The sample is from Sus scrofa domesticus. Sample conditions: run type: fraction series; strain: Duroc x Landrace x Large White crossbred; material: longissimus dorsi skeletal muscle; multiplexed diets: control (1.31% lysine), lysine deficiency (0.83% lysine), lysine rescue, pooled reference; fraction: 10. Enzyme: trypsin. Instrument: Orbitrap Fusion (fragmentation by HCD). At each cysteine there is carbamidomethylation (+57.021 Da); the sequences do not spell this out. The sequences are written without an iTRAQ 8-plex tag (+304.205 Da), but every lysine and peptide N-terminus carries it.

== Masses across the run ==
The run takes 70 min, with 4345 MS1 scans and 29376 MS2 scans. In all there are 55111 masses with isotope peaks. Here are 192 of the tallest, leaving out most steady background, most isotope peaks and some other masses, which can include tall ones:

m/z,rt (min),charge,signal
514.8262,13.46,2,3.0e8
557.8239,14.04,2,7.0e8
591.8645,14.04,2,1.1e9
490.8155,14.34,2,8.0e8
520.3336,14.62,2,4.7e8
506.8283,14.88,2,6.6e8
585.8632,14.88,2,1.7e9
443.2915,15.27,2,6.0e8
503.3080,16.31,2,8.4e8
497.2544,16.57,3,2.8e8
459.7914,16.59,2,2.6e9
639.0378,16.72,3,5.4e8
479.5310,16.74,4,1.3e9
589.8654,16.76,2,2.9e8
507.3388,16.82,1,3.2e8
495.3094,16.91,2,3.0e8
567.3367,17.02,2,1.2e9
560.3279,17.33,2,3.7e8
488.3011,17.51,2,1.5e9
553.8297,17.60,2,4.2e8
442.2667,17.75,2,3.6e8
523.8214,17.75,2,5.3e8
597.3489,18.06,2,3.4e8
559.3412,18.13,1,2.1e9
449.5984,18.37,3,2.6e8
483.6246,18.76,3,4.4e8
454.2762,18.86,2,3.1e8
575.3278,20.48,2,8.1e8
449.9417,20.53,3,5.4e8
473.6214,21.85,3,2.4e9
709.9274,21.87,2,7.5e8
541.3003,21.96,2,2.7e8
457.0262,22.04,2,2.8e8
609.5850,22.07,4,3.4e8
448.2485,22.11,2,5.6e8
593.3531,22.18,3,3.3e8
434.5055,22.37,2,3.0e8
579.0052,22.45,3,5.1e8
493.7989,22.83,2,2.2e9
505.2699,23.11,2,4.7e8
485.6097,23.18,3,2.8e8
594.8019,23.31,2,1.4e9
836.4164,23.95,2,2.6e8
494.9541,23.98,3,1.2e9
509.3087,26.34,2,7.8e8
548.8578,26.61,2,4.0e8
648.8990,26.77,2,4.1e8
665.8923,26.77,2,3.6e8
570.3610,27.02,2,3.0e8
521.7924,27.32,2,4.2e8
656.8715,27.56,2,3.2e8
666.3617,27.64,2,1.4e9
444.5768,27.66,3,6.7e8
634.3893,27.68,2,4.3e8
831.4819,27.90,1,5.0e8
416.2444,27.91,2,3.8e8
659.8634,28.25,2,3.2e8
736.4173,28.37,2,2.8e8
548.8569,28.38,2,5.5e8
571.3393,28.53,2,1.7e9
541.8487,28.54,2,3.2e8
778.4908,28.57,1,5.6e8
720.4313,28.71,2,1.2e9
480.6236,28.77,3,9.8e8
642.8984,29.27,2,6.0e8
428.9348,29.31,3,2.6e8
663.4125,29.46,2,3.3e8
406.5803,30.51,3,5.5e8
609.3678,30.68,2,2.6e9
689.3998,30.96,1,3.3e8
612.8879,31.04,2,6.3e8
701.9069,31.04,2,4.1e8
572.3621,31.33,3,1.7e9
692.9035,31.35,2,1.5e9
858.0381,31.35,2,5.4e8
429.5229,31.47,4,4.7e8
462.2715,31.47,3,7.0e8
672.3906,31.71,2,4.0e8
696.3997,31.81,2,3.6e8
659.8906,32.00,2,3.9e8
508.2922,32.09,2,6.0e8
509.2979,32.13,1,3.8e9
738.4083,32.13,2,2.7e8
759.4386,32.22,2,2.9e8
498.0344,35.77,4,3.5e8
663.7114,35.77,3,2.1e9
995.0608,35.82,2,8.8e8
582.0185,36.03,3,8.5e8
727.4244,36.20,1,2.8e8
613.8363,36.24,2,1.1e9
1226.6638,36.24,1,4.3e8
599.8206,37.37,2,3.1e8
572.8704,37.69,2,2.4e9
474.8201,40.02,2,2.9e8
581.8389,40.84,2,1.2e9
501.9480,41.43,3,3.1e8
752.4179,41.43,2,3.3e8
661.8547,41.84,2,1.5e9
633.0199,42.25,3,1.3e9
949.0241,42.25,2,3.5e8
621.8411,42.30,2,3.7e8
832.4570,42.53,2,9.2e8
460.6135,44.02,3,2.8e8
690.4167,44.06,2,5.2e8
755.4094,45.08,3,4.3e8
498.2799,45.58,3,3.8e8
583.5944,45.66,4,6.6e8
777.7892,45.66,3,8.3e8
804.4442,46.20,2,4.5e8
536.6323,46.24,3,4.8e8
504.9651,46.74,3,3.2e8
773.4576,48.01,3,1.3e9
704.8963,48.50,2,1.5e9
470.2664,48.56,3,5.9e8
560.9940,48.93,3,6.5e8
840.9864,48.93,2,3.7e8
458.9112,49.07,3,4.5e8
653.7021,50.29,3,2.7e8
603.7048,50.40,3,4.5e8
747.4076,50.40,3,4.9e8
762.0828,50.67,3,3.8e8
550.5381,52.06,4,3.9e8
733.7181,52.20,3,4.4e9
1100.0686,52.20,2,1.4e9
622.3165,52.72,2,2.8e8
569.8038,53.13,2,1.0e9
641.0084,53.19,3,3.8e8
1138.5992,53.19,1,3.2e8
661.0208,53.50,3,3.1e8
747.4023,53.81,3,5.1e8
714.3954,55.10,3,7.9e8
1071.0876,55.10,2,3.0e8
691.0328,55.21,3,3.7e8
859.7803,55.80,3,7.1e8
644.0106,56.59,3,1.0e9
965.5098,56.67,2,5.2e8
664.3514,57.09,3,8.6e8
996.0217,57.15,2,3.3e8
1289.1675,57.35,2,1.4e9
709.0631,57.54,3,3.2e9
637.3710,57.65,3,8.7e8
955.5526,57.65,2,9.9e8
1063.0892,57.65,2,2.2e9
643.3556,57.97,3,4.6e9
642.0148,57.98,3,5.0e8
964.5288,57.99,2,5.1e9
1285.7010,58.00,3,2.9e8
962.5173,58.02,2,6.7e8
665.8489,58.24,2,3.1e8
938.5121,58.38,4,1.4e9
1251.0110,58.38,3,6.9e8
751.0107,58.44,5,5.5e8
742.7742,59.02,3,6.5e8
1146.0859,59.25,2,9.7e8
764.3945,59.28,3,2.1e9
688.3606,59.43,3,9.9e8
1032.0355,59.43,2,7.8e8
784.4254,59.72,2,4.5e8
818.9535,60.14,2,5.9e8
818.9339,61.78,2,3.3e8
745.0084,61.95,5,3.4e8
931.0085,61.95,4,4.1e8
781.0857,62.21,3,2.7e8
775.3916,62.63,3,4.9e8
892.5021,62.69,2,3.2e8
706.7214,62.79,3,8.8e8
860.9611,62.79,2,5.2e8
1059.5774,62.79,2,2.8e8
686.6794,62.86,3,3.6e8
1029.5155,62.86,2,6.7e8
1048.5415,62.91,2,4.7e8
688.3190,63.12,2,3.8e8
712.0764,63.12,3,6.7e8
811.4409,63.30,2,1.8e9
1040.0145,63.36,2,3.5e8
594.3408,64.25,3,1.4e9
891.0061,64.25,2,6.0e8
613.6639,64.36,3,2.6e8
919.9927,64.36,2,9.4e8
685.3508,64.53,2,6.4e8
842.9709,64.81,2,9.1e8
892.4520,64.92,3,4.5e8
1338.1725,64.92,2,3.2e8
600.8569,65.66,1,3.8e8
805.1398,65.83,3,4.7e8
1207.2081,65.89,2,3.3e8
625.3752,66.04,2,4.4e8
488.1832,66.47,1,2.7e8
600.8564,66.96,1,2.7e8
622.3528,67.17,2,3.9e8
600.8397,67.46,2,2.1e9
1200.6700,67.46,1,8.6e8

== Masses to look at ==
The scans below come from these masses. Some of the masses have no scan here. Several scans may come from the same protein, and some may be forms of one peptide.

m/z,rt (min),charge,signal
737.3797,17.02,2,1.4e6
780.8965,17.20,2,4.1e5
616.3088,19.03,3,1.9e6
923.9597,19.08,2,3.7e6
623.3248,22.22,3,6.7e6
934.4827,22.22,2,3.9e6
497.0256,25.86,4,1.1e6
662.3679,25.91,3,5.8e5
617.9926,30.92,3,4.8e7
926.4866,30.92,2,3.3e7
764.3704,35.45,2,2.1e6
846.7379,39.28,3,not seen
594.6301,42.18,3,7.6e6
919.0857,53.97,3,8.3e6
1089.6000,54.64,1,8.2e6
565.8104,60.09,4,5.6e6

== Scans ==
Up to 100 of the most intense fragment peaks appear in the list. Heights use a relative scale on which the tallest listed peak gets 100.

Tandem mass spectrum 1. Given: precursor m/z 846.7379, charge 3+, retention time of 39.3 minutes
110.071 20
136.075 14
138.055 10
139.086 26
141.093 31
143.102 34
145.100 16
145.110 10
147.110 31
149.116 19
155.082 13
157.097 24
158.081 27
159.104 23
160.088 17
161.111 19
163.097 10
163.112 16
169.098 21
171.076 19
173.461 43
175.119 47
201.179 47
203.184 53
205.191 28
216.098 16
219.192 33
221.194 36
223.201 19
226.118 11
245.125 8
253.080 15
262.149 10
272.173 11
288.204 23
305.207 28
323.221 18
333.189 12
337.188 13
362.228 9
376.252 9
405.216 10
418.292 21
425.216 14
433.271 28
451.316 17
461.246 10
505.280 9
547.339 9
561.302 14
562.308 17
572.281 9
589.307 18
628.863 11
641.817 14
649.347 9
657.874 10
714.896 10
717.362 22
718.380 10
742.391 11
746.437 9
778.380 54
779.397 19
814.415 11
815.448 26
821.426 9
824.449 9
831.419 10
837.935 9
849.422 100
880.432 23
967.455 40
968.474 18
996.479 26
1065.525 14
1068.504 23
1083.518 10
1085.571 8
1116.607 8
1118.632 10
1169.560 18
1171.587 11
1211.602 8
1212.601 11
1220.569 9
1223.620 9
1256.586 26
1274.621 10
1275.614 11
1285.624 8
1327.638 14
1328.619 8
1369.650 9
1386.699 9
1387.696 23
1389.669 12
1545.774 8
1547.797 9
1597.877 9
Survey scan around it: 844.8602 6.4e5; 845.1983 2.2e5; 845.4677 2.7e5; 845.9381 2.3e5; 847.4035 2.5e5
Potential peptides: {"QESEAFSQASTTSYQQQASR": "99%"}
Fragment annotation:
175.119 → y1
262.149 → y2
333.189 → y3
461.246 → y4
589.307 → y5
717.362 → y6
880.432 → y7
967.455 → y8
1068.504 → y9
1169.560 → y10
1256.586 → y11
1327.638 → y12
433.271 → b1
562.308 → b2
649.347 → b3
778.380 → b4
849.422 → b5
996.479 → b6
1083.518 → b7
1211.602 → b8
1369.650 → b10
245.125 → y2-17
572.281 → y5-17
831.419 → b5-18
1065.525 → b7-18
821.426 → a5
136.075 → immonium Y
1212.601 → b8 iso1

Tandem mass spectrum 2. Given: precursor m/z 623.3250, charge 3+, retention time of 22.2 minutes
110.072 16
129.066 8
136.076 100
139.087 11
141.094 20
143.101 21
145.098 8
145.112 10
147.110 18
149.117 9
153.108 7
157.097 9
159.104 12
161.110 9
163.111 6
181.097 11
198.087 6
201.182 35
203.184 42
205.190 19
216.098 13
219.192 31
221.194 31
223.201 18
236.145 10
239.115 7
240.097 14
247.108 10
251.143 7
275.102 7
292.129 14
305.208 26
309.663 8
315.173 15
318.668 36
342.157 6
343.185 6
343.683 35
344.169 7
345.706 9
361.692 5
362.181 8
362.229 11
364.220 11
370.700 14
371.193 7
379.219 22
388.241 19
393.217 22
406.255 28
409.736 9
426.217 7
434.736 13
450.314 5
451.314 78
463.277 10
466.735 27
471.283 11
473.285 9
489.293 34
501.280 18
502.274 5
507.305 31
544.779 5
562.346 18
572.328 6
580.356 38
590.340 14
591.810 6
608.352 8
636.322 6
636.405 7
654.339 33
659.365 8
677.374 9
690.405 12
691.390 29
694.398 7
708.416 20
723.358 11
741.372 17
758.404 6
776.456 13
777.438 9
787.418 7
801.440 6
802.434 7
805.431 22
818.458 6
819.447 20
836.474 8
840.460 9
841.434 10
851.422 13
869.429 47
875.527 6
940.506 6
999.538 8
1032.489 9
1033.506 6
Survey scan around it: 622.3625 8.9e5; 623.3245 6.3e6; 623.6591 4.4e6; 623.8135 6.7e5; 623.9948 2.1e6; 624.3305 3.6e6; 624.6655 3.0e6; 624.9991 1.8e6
Potential peptides: {"TTM(+15.99)SQYQQEK": "99%"}
Fragment annotation:
451.314 → y1
580.356 → y2
708.416 → y3
836.474 → y4
999.538 → y5
406.255 → b1
507.305 → b2
654.339 → b3
741.372 → b4
869.429 → b5
1032.489 → b6
562.346 → y2-18
690.405 → y3-18
691.390 → y3-17
345.706 → y3-18^2+
818.458 → y4-18
819.447 → y4-17
409.736 → y4-18^2+
489.293 → b2-18
590.340 → b3-64
636.322 → b3-18
677.374 → b4-64
723.358 → b4-18
805.431 → b5-64
851.422 → b5-18
841.434 → a5
136.076 → immonium Y

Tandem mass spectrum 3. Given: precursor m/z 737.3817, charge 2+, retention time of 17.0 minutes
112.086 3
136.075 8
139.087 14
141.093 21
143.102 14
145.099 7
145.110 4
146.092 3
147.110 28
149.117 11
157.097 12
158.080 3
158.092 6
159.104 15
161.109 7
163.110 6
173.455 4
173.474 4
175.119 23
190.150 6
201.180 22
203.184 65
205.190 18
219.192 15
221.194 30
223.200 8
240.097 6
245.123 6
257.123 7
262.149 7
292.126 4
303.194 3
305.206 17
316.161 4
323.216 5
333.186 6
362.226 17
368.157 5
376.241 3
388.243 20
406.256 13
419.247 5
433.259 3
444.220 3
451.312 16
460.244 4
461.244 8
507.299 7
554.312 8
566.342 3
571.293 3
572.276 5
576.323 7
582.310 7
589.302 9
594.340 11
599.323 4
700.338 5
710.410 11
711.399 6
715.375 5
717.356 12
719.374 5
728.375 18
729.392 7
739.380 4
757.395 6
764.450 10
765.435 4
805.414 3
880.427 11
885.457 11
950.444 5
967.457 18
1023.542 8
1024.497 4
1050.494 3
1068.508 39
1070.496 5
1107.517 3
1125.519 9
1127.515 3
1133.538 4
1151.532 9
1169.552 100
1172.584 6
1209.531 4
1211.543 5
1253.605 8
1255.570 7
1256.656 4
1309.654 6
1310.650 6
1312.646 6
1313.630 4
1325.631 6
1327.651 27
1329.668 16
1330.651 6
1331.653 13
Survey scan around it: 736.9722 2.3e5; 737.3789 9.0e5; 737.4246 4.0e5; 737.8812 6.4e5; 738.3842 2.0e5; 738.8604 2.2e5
Against scan 1, the neutral mass is about 1064.44 Da lighter. Shared peaks include that scan's y2, y3, y4, y5, y6, y7, y8 and y9.
Potential peptides: {"TTSYQQQASR": "99%"}
Fragment annotation:
175.119 → y1
262.149 → y2
333.186 → y3
461.244 → y4
589.302 → y5
717.356 → y6
880.427 → y7
967.457 → y8
1068.508 → y9
406.256 → b1
507.299 → b2
594.340 → b3
757.395 → b4
885.457 → b5
158.092 → y1-17
245.123 → y2-17
316.161 → y3-17
444.220 → y4-17
571.293 → y5-18
572.276 → y5-17
700.338 → y6-17
950.444 → y8-17
1050.494 → y9-18
576.323 → b3-18
739.380 → b4-18
566.342 → a3
728.375 → parent-18^2+
112.086 → immonium R-17
136.075 → immonium Y

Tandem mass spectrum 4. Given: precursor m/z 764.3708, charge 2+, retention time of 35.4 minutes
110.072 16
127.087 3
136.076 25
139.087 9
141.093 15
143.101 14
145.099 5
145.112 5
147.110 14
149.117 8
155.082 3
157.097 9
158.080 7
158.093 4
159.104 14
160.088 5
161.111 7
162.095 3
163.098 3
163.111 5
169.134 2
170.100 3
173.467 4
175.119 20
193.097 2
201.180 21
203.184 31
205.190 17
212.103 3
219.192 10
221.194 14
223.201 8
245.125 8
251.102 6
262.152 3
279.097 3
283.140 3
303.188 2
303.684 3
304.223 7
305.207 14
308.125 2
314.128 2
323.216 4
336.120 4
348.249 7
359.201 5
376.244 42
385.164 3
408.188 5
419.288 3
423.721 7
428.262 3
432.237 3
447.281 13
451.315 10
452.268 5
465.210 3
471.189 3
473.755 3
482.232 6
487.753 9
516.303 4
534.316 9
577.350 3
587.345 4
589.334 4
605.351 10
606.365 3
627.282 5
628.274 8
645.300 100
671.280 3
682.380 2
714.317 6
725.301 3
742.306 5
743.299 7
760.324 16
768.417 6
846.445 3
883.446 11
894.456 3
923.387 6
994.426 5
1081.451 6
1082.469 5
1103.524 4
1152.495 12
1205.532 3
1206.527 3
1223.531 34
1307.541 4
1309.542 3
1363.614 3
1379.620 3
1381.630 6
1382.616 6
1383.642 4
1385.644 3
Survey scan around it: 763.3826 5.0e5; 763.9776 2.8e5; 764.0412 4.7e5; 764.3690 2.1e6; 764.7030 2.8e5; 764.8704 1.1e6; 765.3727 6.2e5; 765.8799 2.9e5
Potential peptides: {"AASAYN(+0.98)YGYSR": "99%"}
Fragment annotation:
175.119 → y1
262.152 → y2
482.232 → y4
645.300 → y5
760.324 → y6
923.387 → y7
994.426 → y8
1081.451 → y9
1152.495 → y10
376.244 → b1
447.281 → b2
534.316 → b3
605.351 → b4
768.417 → b5
883.446 → b6
1103.524 → b8
158.093 → y1-17
245.125 → y2-17
408.188 → y3-17
465.210 → y4-17
627.282 → y5-18
628.274 → y5-17
742.306 → y6-18
743.299 → y6-17
516.303 → b3-18
587.345 → b4-18
348.249 → a1
419.288 → a2
251.102 → internal-YS
279.097 → internal-YN(+0.98)
308.125 → internal-GYS
336.120 → internal-N(+0.98)YG
471.189 → internal-YGYS
136.076 → immonium Y

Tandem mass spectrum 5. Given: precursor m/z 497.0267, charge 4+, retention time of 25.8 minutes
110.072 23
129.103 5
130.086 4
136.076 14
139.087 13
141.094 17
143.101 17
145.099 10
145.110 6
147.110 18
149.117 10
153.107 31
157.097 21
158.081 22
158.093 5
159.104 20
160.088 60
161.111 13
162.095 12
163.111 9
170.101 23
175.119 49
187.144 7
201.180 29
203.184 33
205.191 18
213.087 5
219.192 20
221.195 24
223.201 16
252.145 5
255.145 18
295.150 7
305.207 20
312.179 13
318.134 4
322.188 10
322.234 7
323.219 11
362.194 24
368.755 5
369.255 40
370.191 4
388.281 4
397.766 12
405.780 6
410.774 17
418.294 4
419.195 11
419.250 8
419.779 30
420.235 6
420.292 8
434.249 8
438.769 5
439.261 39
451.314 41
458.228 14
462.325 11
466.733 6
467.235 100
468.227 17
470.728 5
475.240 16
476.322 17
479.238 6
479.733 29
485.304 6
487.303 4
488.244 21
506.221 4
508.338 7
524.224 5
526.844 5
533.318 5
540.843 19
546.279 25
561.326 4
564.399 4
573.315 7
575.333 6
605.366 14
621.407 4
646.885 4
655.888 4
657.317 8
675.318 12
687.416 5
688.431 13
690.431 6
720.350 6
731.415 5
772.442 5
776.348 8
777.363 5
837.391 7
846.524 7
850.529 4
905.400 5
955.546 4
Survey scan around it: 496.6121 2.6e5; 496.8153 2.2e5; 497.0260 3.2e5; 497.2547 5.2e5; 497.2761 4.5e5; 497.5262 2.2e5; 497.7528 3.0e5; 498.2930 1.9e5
Potential peptides: {"KTLEETEAYHR": "99%"}
Fragment annotation:
175.119 → y1
312.179 → y2
475.240 → y3
546.279 → y4
675.318 → y5
905.400 → y7
369.255 → b1^2+
419.779 → b2^2+
476.322 → b3^2+
540.843 → b4^2+
605.366 → b5^2+
655.888 → b6^2+
158.093 → y1-17
295.150 → y2-17
657.317 → y5-18
410.774 → b2-18^2+
646.885 → b6-18^2+
110.072 → immonium H
136.076 → immonium Y

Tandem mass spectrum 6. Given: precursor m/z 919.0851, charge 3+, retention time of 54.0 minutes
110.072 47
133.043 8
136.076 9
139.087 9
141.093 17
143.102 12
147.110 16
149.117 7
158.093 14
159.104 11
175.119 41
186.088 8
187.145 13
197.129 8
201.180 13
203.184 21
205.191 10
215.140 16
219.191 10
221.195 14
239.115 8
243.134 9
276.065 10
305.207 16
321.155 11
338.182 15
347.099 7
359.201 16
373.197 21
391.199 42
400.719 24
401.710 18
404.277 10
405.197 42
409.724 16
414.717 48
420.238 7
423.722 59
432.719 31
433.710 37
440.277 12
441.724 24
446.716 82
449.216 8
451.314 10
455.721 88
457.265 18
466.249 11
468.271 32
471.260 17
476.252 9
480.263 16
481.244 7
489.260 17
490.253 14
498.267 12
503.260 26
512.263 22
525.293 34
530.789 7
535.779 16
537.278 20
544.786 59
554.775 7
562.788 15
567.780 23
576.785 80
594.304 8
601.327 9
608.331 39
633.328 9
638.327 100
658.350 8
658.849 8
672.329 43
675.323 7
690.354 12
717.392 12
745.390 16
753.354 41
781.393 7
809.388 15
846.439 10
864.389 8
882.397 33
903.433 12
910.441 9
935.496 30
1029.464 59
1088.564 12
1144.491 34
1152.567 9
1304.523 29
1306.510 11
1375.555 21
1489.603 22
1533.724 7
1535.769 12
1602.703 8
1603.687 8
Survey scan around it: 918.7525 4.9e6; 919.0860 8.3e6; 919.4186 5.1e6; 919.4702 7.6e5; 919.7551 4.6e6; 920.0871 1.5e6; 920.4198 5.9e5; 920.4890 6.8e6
Potential peptides: {"YGM(+15.99)HTLEINACDFEDTAQYR picked at isotope +1": "99%"}
Fragment annotation:
175.119 → y1
338.182 → y2
466.249 → y3
537.278 → y4
638.327 → y5
753.354 → y6
882.397 → y7
1029.464 → y8
1144.491 → y9
1304.523 → y10
1375.555 → y11
1489.603 → y12
1602.703 → y13
468.271 → b1
525.293 → b2
672.329 → b3
809.388 → b4
405.197 → b4^2+
910.441 → b5
455.721 → b5^2+
512.263 → b6^2+
1152.567 → b7
576.785 → b7^2+
633.328 → b8^2+
690.354 → b9^2+
158.093 → y1-17
321.155 → y2-17
449.216 → y3-17
864.389 → y7-18
608.331 → b3-64
745.390 → b4-64
846.439 → b5-64
446.716 → b5-18^2+
503.260 → b6-18^2+
1088.564 → b7-64
567.780 → b7-18^2+
440.277 → a1
781.393 → a4
186.088 → internal-NA
187.145 → internal-TL-28
197.129 → internal-TL-18
215.140 → internal-TL
239.115 → internal-HT
243.134 → internal-LE
276.065 → internal-CD
457.265 → internal-TLEI
481.244 → internal-HTLE
110.072 → immonium H
133.043 → immonium C(cam)
136.076 → immonium Y

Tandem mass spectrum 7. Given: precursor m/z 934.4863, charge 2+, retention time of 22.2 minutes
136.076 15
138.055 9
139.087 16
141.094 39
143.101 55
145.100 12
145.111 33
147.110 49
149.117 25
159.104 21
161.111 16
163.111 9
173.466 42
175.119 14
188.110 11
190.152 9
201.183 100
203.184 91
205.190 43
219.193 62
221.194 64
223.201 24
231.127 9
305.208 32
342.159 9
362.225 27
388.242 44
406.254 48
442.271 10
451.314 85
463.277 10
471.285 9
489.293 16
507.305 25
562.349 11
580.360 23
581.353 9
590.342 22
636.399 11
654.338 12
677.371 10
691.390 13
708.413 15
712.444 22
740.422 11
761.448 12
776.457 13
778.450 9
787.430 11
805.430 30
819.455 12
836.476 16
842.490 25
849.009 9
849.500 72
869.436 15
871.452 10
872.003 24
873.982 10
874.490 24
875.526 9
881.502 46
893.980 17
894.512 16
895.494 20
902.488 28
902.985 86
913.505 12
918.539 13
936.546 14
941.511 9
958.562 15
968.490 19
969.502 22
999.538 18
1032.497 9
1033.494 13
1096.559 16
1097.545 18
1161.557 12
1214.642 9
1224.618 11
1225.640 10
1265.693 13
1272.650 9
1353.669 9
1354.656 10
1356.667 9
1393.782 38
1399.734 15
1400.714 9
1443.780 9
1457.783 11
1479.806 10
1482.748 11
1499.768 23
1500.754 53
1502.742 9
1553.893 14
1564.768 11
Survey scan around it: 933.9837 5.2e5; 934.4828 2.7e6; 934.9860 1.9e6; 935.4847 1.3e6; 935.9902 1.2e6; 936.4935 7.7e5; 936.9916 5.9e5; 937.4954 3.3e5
The same neutral mass as scan 2, at another charge and at about the same time. Recurring here: scan 2's b3, b5, b6, y1, y2, y3, y4 and y5.
Potential peptides: {"TTM(+15.99)SQYQQEK": "99%"}
Fragment annotation:
451.314 → y1
580.360 → y2
708.413 → y3
836.476 → y4
999.538 → y5
1214.642 → y7
406.254 → b1
507.305 → b2
654.338 → b3
869.436 → b5
1032.497 → b6
562.349 → y2-18
691.390 → y3-17
819.455 → y4-17
489.293 → b2-18
590.342 → b3-64
677.371 → b4-64
805.430 → b5-64
968.490 → b6-64
1096.559 → b7-64
1224.618 → b8-64
902.488 → parent-64^2+
136.076 → immonium Y
969.502 → b6-64 iso1

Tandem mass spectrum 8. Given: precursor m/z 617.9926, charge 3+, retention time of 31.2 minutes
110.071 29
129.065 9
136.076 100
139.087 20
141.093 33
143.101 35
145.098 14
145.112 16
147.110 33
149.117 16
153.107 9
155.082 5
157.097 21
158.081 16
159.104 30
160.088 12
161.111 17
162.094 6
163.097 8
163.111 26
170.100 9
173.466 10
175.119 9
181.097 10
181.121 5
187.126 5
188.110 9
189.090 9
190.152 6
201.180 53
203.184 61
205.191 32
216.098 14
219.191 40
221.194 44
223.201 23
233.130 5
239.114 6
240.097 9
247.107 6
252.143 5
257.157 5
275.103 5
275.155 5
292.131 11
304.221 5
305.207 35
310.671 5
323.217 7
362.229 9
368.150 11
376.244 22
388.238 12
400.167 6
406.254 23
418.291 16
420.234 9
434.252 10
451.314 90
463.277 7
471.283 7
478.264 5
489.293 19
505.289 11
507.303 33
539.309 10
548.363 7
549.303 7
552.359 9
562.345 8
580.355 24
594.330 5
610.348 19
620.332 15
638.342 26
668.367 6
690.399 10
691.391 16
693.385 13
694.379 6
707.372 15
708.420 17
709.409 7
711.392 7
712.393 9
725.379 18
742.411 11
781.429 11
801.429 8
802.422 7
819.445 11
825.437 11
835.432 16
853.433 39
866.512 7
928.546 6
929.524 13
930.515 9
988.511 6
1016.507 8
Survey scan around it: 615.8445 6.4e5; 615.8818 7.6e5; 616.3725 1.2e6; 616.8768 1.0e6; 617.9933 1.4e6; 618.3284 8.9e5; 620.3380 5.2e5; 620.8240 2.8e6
Relative to scan 2, this peptide measures about 16.00 Da lighter. Shared peaks include that scan's b1, b2, y1, y2 and y3. Moved by the same mass: that scan's b3 to 638.342, b4 to 725.379, b5 to 853.433, b6 to 1016.507.
Potential peptides: {"TTMSQYQQEK": "99%"}
Fragment annotation:
451.314 → y1
580.355 → y2
708.420 → y3
406.254 → b1
507.303 → b2
638.342 → b3
725.379 → b4
853.433 → b5
1016.507 → b6
562.345 → y2-18
690.399 → y3-18
691.391 → y3-17
819.445 → y4-17
489.293 → b2-18
620.332 → b3-18
707.372 → b4-18
835.432 → b5-18
610.348 → a3
825.437 → a5
136.076 → immonium Y

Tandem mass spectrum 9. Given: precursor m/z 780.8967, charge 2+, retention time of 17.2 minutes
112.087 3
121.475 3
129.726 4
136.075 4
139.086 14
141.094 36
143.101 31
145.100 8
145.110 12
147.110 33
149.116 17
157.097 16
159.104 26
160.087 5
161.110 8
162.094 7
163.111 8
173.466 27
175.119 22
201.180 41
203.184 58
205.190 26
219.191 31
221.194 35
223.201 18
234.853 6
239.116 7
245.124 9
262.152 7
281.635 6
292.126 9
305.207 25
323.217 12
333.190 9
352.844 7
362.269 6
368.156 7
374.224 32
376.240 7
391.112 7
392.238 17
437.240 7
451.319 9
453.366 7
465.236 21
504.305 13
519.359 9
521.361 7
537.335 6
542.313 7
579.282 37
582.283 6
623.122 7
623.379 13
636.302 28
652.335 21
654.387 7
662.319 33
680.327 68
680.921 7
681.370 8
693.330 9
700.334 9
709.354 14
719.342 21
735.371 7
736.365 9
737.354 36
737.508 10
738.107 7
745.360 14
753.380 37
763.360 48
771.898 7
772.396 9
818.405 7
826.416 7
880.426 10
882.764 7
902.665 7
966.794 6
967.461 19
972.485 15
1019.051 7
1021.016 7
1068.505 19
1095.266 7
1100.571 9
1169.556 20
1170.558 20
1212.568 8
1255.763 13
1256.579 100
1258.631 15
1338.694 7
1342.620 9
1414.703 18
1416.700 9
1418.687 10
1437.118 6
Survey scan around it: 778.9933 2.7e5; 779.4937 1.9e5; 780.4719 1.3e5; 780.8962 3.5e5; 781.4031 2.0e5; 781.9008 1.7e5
Compared with scan 3, the neutral mass is about 87.03 Da heavier. The peaks in common include that scan's y1, y2, y3, y7, y8 and y9. Shifted by that mass: scan 3's b3 to 681.370 (b4 here), b5 to 972.485 (b6 here).
Potential peptides: {"STTSYQQQASR": "90%"}
Fragment annotation:
175.119 → y1
262.152 → y2
333.190 → y3
880.426 → y7
967.461 → y8
1068.505 → y9
1169.556 → y10
392.238 → b1
681.370 → b4
972.485 → b6
1100.571 → b7
245.124 → y2-17
700.334 → y6-17
826.416 → b5-18
771.898 → parent-18^2+
772.396 → parent-17^2+
112.087 → immonium R-17
136.075 → immonium Y
1170.558 → y10 iso1

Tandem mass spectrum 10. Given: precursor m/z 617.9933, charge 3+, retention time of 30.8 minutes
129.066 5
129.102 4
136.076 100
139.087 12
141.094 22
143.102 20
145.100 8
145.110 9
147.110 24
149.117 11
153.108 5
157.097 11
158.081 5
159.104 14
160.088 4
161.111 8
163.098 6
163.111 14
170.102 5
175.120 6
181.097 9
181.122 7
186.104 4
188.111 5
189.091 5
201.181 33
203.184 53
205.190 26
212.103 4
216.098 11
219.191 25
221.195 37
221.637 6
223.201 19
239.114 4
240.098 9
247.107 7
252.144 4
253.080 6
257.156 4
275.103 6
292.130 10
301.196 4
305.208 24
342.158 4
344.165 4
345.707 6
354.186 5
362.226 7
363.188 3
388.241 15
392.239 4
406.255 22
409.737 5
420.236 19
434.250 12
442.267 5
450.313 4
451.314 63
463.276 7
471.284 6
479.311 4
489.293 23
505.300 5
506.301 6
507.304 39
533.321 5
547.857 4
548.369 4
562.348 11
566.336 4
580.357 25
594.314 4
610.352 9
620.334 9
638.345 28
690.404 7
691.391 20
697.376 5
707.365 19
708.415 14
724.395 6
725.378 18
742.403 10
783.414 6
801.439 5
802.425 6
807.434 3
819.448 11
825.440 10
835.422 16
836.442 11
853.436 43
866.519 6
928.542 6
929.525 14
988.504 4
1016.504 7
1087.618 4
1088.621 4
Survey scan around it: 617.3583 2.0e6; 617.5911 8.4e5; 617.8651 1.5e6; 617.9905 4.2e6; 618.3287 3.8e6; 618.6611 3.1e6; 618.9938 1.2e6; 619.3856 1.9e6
The same precursor as scan 8 and at about the same time. The peaks in common include scan 8's b2, b3, b4, b5, b6, y1, y2 and y3.
Potential peptides: {"TTMSQYQQEK": "99%"}
Fragment annotation:
451.314 → y1
580.357 → y2
708.415 → y3
406.255 → b1
507.304 → b2
638.345 → b3
725.378 → b4
853.436 → b5
1016.504 → b6
562.348 → y2-18
690.404 → y3-18
691.391 → y3-17
345.707 → y3-18^2+
819.448 → y4-17
409.737 → y4-18^2+
489.293 → b2-18
620.334 → b3-18
707.365 → b4-18
835.422 → b5-18
479.311 → a2
610.352 → a3
697.376 → a4
825.440 → a5
988.504 → a6
216.098 → internal-SQ
292.130 → internal-QY
136.076 → immonium Y

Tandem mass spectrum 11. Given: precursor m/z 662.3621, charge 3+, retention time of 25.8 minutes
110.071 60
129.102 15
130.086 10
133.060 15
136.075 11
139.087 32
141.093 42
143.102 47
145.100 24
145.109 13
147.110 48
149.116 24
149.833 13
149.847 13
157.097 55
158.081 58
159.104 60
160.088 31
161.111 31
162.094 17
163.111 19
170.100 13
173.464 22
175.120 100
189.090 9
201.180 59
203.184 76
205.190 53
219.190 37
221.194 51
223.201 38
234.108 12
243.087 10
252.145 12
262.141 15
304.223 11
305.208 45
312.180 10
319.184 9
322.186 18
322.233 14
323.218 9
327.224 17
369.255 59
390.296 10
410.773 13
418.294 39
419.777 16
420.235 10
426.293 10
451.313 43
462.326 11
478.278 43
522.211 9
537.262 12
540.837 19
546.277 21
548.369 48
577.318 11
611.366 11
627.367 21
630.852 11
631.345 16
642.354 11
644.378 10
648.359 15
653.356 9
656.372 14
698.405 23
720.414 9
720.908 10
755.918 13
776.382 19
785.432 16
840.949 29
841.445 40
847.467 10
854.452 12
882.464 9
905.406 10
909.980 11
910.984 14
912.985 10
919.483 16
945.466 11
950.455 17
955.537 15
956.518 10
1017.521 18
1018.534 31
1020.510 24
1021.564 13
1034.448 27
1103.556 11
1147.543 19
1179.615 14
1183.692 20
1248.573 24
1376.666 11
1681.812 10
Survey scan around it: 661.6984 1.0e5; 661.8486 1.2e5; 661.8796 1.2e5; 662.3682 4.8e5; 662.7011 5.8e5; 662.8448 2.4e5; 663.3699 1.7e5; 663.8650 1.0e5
The same neutral mass as scan 5, in a different charge state and at about the same time. Shared peaks include scan 5's b1^2+, b2^2+, b4^2+, y1, y2, y4 and y7.
Potential peptides: {"KTLEETEAYHR": "99%"}
Fragment annotation:
175.120 → y1
312.180 → y2
546.277 → y4
776.382 → y6
905.406 → y7
1034.448 → y8
1147.543 → y9
1248.573 → y10
369.255 → b1^2+
419.777 → b2^2+
540.837 → b4^2+
720.414 → b7^2+
755.918 → b8^2+
410.773 → b2-18^2+
656.372 → parent-18^3+
110.071 → immonium H
136.075 → immonium Y
305.208 → cleaved tag

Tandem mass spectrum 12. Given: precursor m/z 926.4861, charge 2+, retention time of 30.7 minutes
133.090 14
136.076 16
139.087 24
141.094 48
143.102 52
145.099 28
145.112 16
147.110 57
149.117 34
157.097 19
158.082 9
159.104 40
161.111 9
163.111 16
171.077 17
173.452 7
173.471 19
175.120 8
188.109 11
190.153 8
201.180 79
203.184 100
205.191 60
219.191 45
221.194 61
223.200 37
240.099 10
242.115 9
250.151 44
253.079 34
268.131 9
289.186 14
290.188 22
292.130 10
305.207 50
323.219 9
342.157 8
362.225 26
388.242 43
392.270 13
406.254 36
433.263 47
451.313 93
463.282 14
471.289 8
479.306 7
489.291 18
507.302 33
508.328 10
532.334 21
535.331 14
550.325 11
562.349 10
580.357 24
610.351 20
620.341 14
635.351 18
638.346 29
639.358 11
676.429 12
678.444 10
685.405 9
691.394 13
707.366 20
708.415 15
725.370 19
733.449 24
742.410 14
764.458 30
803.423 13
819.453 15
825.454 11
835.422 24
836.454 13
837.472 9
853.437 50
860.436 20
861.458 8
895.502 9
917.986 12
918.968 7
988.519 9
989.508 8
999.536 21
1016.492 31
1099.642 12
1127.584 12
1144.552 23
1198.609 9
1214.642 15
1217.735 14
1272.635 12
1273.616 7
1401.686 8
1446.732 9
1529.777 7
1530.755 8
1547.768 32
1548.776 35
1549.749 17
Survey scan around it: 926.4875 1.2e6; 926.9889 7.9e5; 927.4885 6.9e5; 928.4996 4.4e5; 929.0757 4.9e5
The same neutral mass as scan 10, in a different charge state and at about the same time. The peaks in common include that scan's b2, b3, b4, b5, b6, y1, y2 and y3.
Potential peptides: {"TTMSQYQQEK": "99%"}
Fragment annotation:
451.313 → y1
580.357 → y2
708.415 → y3
999.536 → y5
1127.584 → y6
1214.642 → y7
1446.732 → y9
406.254 → b1
507.302 → b2
638.346 → b3
725.370 → b4
853.437 → b5
1016.492 → b6
1144.552 → b7
1272.635 → b8
1401.686 → b9
562.349 → y2-18
691.394 → y3-17
819.453 → y4-17
489.291 → b2-18
620.341 → b3-18
707.366 → b4-18
835.422 → b5-18
479.306 → a2
610.351 → a3
917.986 → parent-17^2+
136.076 → immonium Y

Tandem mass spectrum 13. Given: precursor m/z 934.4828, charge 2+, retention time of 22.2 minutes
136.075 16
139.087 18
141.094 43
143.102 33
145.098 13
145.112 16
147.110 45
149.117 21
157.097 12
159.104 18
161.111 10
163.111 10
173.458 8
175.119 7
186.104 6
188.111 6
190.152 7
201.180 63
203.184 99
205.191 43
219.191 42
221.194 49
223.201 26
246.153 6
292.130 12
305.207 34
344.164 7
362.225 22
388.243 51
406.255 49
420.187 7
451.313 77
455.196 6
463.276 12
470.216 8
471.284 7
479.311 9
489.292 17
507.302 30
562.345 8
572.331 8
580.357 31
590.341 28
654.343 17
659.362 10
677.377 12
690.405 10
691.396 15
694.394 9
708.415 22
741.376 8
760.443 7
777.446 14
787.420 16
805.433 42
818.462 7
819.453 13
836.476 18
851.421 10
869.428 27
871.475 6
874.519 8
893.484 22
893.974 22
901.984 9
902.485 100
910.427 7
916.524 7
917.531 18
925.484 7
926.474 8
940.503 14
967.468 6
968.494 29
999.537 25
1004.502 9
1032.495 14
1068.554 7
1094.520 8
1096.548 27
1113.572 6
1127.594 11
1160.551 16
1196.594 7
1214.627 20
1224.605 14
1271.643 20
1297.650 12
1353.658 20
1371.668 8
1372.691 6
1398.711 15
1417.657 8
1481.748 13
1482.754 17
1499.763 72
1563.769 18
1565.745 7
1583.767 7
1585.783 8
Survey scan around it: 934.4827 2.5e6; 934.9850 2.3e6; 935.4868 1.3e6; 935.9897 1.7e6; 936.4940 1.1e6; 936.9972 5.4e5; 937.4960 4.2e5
The same neutral mass as scan 2, at another charge and at about the same time. The peaks in common include that scan's b4, b5, b6, y1, y2, y3, y4 and y5.
Potential peptides: {"TTM(+15.99)SQYQQEK": "99%"}
Fragment annotation:
451.313 → y1
580.357 → y2
708.415 → y3
836.476 → y4
999.537 → y5
1127.594 → y6
1214.627 → y7
406.255 → b1
507.302 → b2
654.343 → b3
741.376 → b4
869.428 → b5
1032.495 → b6
1160.551 → b7
1417.657 → b9
562.345 → y2-18
690.405 → y3-18
691.396 → y3-17
818.462 → y4-18
819.453 → y4-17
1398.711 → y9-64
489.292 → b2-18
590.341 → b3-64
677.377 → b4-64
805.433 → b5-64
851.421 → b5-18
968.494 → b6-64
1096.548 → b7-64
1224.605 → b8-64
1353.658 → b9-64
479.311 → a2
1004.502 → a6
902.485 → parent-64^2+
925.484 → parent-18^2+
420.187 → internal-QYQ
136.075 → immonium Y

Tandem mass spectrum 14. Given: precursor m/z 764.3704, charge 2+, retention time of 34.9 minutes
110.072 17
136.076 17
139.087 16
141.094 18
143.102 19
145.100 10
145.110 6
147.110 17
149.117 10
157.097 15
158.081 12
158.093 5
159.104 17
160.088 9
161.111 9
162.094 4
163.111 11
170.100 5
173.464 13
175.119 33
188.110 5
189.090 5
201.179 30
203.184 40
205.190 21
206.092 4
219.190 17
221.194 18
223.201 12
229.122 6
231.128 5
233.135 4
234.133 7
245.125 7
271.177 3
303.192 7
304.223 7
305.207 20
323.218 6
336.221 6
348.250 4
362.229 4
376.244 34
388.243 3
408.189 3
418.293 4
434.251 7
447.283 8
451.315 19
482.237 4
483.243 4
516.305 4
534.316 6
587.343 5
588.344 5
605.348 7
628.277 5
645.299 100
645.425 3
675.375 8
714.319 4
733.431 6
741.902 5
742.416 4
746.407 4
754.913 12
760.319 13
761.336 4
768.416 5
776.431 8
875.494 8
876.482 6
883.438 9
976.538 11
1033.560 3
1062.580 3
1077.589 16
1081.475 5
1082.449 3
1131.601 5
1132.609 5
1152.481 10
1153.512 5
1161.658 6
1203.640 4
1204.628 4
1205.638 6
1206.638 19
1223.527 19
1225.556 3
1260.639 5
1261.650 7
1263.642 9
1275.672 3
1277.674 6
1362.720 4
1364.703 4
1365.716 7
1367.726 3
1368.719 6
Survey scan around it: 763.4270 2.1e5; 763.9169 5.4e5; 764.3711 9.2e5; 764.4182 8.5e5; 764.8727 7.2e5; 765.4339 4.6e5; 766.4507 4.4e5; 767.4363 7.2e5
Same precursor as scan 4. Shared peaks include that scan's b5, b6, y1, y4, y5, y6, y9 and y10.
Potential peptides: {"AASAYN(+0.98)YGYSR": "99%"}
Fragment annotation:
175.119 → y1
482.237 → y4
645.299 → y5
760.319 → y6
1081.475 → y9
1152.481 → y10
376.244 → b1
447.283 → b2
534.316 → b3
605.348 → b4
768.416 → b5
883.438 → b6
158.093 → y1-17
245.125 → y2-17
408.189 → y3-17
628.277 → y5-17
516.305 → b3-18
587.343 → b4-18
348.250 → a1
136.076 → immonium Y

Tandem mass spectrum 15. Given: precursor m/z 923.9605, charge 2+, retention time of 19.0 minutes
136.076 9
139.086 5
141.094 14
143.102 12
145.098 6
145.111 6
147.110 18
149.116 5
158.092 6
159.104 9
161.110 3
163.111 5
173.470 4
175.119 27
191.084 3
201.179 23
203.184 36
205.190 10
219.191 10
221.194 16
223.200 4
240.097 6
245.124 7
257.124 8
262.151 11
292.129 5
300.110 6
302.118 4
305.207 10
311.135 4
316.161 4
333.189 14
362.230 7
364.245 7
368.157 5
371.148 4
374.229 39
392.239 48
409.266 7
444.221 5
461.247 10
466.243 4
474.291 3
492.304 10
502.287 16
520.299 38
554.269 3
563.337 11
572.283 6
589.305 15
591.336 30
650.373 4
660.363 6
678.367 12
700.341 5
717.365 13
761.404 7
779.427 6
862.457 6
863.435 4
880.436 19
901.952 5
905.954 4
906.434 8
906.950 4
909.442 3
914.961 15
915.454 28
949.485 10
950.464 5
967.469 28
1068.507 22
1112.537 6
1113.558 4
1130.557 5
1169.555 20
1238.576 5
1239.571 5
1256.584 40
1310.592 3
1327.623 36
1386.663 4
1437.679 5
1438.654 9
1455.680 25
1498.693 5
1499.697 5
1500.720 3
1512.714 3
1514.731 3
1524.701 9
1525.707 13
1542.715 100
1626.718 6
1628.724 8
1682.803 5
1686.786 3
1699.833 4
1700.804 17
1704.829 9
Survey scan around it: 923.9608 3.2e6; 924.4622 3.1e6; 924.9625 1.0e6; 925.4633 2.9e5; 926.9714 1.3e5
Compared with scan 9, the neutral mass is about 286.13 Da heavier. Shared peaks include that scan's b1, y1, y2, y3, y7, y8, y9 and y10.
Potential peptides: {"SQASTTSYQQQASR": "99%"}
Fragment annotation:
175.119 → y1
262.151 → y2
333.189 → y3
461.247 → y4
589.305 → y5
717.365 → y6
880.436 → y7
967.469 → y8
1068.507 → y9
1169.555 → y10
1256.584 → y11
1327.623 → y12
1455.680 → y13
392.239 → b1
520.299 → b2
591.336 → b3
678.367 → b4
779.427 → b5
1130.557 → b8
1386.663 → b10
1514.731 → b11
158.092 → y1-17
245.124 → y2-17
316.161 → y3-17
444.221 → y4-17
572.283 → y5-17
700.341 → y6-17
1238.576 → y11-18
1239.571 → y11-17
1310.592 → y12-17
1437.679 → y13-18
1438.654 → y13-17
502.287 → b2-18
660.363 → b4-18
761.404 → b5-18
862.457 → b6-18
863.435 → b6-17
949.485 → b7-18
950.464 → b7-17
1112.537 → b8-18
1113.558 → b8-17
364.245 → a1
492.304 → a2
563.337 → a3
650.373 → a4
914.961 → parent-18^2+
915.454 → parent-17^2+
257.124 → internal-QQ
292.129 → internal-YQ
136.076 → immonium Y

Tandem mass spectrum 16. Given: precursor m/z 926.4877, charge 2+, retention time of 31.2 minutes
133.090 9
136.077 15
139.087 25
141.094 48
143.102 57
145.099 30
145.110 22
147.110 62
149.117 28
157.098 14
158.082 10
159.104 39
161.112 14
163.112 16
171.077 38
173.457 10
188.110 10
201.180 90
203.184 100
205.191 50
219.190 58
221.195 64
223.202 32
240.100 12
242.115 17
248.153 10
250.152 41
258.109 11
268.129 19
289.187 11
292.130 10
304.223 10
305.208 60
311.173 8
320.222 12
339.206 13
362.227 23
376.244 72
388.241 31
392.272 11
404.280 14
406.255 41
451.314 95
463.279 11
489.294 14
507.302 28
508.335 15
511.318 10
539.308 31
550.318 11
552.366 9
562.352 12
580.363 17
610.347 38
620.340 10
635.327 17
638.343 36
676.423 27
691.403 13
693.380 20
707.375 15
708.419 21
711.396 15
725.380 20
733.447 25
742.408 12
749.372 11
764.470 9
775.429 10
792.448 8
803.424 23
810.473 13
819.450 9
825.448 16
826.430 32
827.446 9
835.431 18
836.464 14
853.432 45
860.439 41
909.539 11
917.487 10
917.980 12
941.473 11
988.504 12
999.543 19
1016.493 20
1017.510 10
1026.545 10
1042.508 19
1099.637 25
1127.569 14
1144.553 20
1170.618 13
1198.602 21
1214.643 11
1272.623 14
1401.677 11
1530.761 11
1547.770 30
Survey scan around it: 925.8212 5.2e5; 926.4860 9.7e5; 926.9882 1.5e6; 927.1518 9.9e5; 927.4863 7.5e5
The same neutral mass as scan 10, at another charge and at about the same time. The peaks in common include scan 10's b2, b3, b4, b5, b6, y1, y2 and y3.
Potential peptides: {"TTMSQYQQEK": "99%"}
Fragment annotation:
451.314 → y1
580.363 → y2
708.419 → y3
836.464 → y4
999.543 → y5
1214.643 → y7
406.255 → b1
507.302 → b2
638.343 → b3
725.380 → b4
853.432 → b5
1016.493 → b6
1144.553 → b7
1272.623 → b8
1401.677 → b9
562.352 → y2-18
691.403 → y3-17
819.450 → y4-17
489.294 → b2-18
620.340 → b3-18
707.375 → b4-18
835.431 → b5-18
610.347 → a3
988.504 → a6
917.487 → parent-18^2+
917.980 → parent-17^2+
136.077 → immonium Y
305.208 → cleaved tag

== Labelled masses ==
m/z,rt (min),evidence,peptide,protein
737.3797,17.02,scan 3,TTSYQQQASR,MYOM1
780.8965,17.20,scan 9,STTSYQQQASR,MYOM1
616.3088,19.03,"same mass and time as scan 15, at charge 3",SQASTTSYQQQASR,MYOM1
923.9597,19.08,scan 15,SQASTTSYQQQASR,MYOM1
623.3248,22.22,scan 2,TTM(+15.99)SQYQQEK,MYOM1
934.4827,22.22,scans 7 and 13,TTM(+15.99)SQYQQEK,MYOM1
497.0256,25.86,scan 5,KTLEETEAYHR,MYOM1
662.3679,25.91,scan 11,KTLEETEAYHR,MYOM1
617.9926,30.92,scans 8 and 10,TTMSQYQQEK,MYOM1
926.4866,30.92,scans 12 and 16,TTMSQYQQEK,MYOM1
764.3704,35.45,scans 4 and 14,AASAYN(+0.98)YGYSR,MYOM1
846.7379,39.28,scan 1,QESEAFSQASTTSYQQQASR,MYOM1
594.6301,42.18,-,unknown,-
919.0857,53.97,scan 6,YGM(+15.99)HTLEINACDFEDTAQYR picked at isotope +1,MYOM1
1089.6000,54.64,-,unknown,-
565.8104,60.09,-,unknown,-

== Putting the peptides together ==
- Scans 1, 2, 3, 4, 5, 6, 7, 8, 9, 10, 11, 12, 13, 14, 15 and 16: 8 peptides of Myomesin-1 (MYOM1, A0A480KXA1). These scans cover residues 25-34, 57-76, 90-100, 224-234 and 300-319 of its 1656 residues.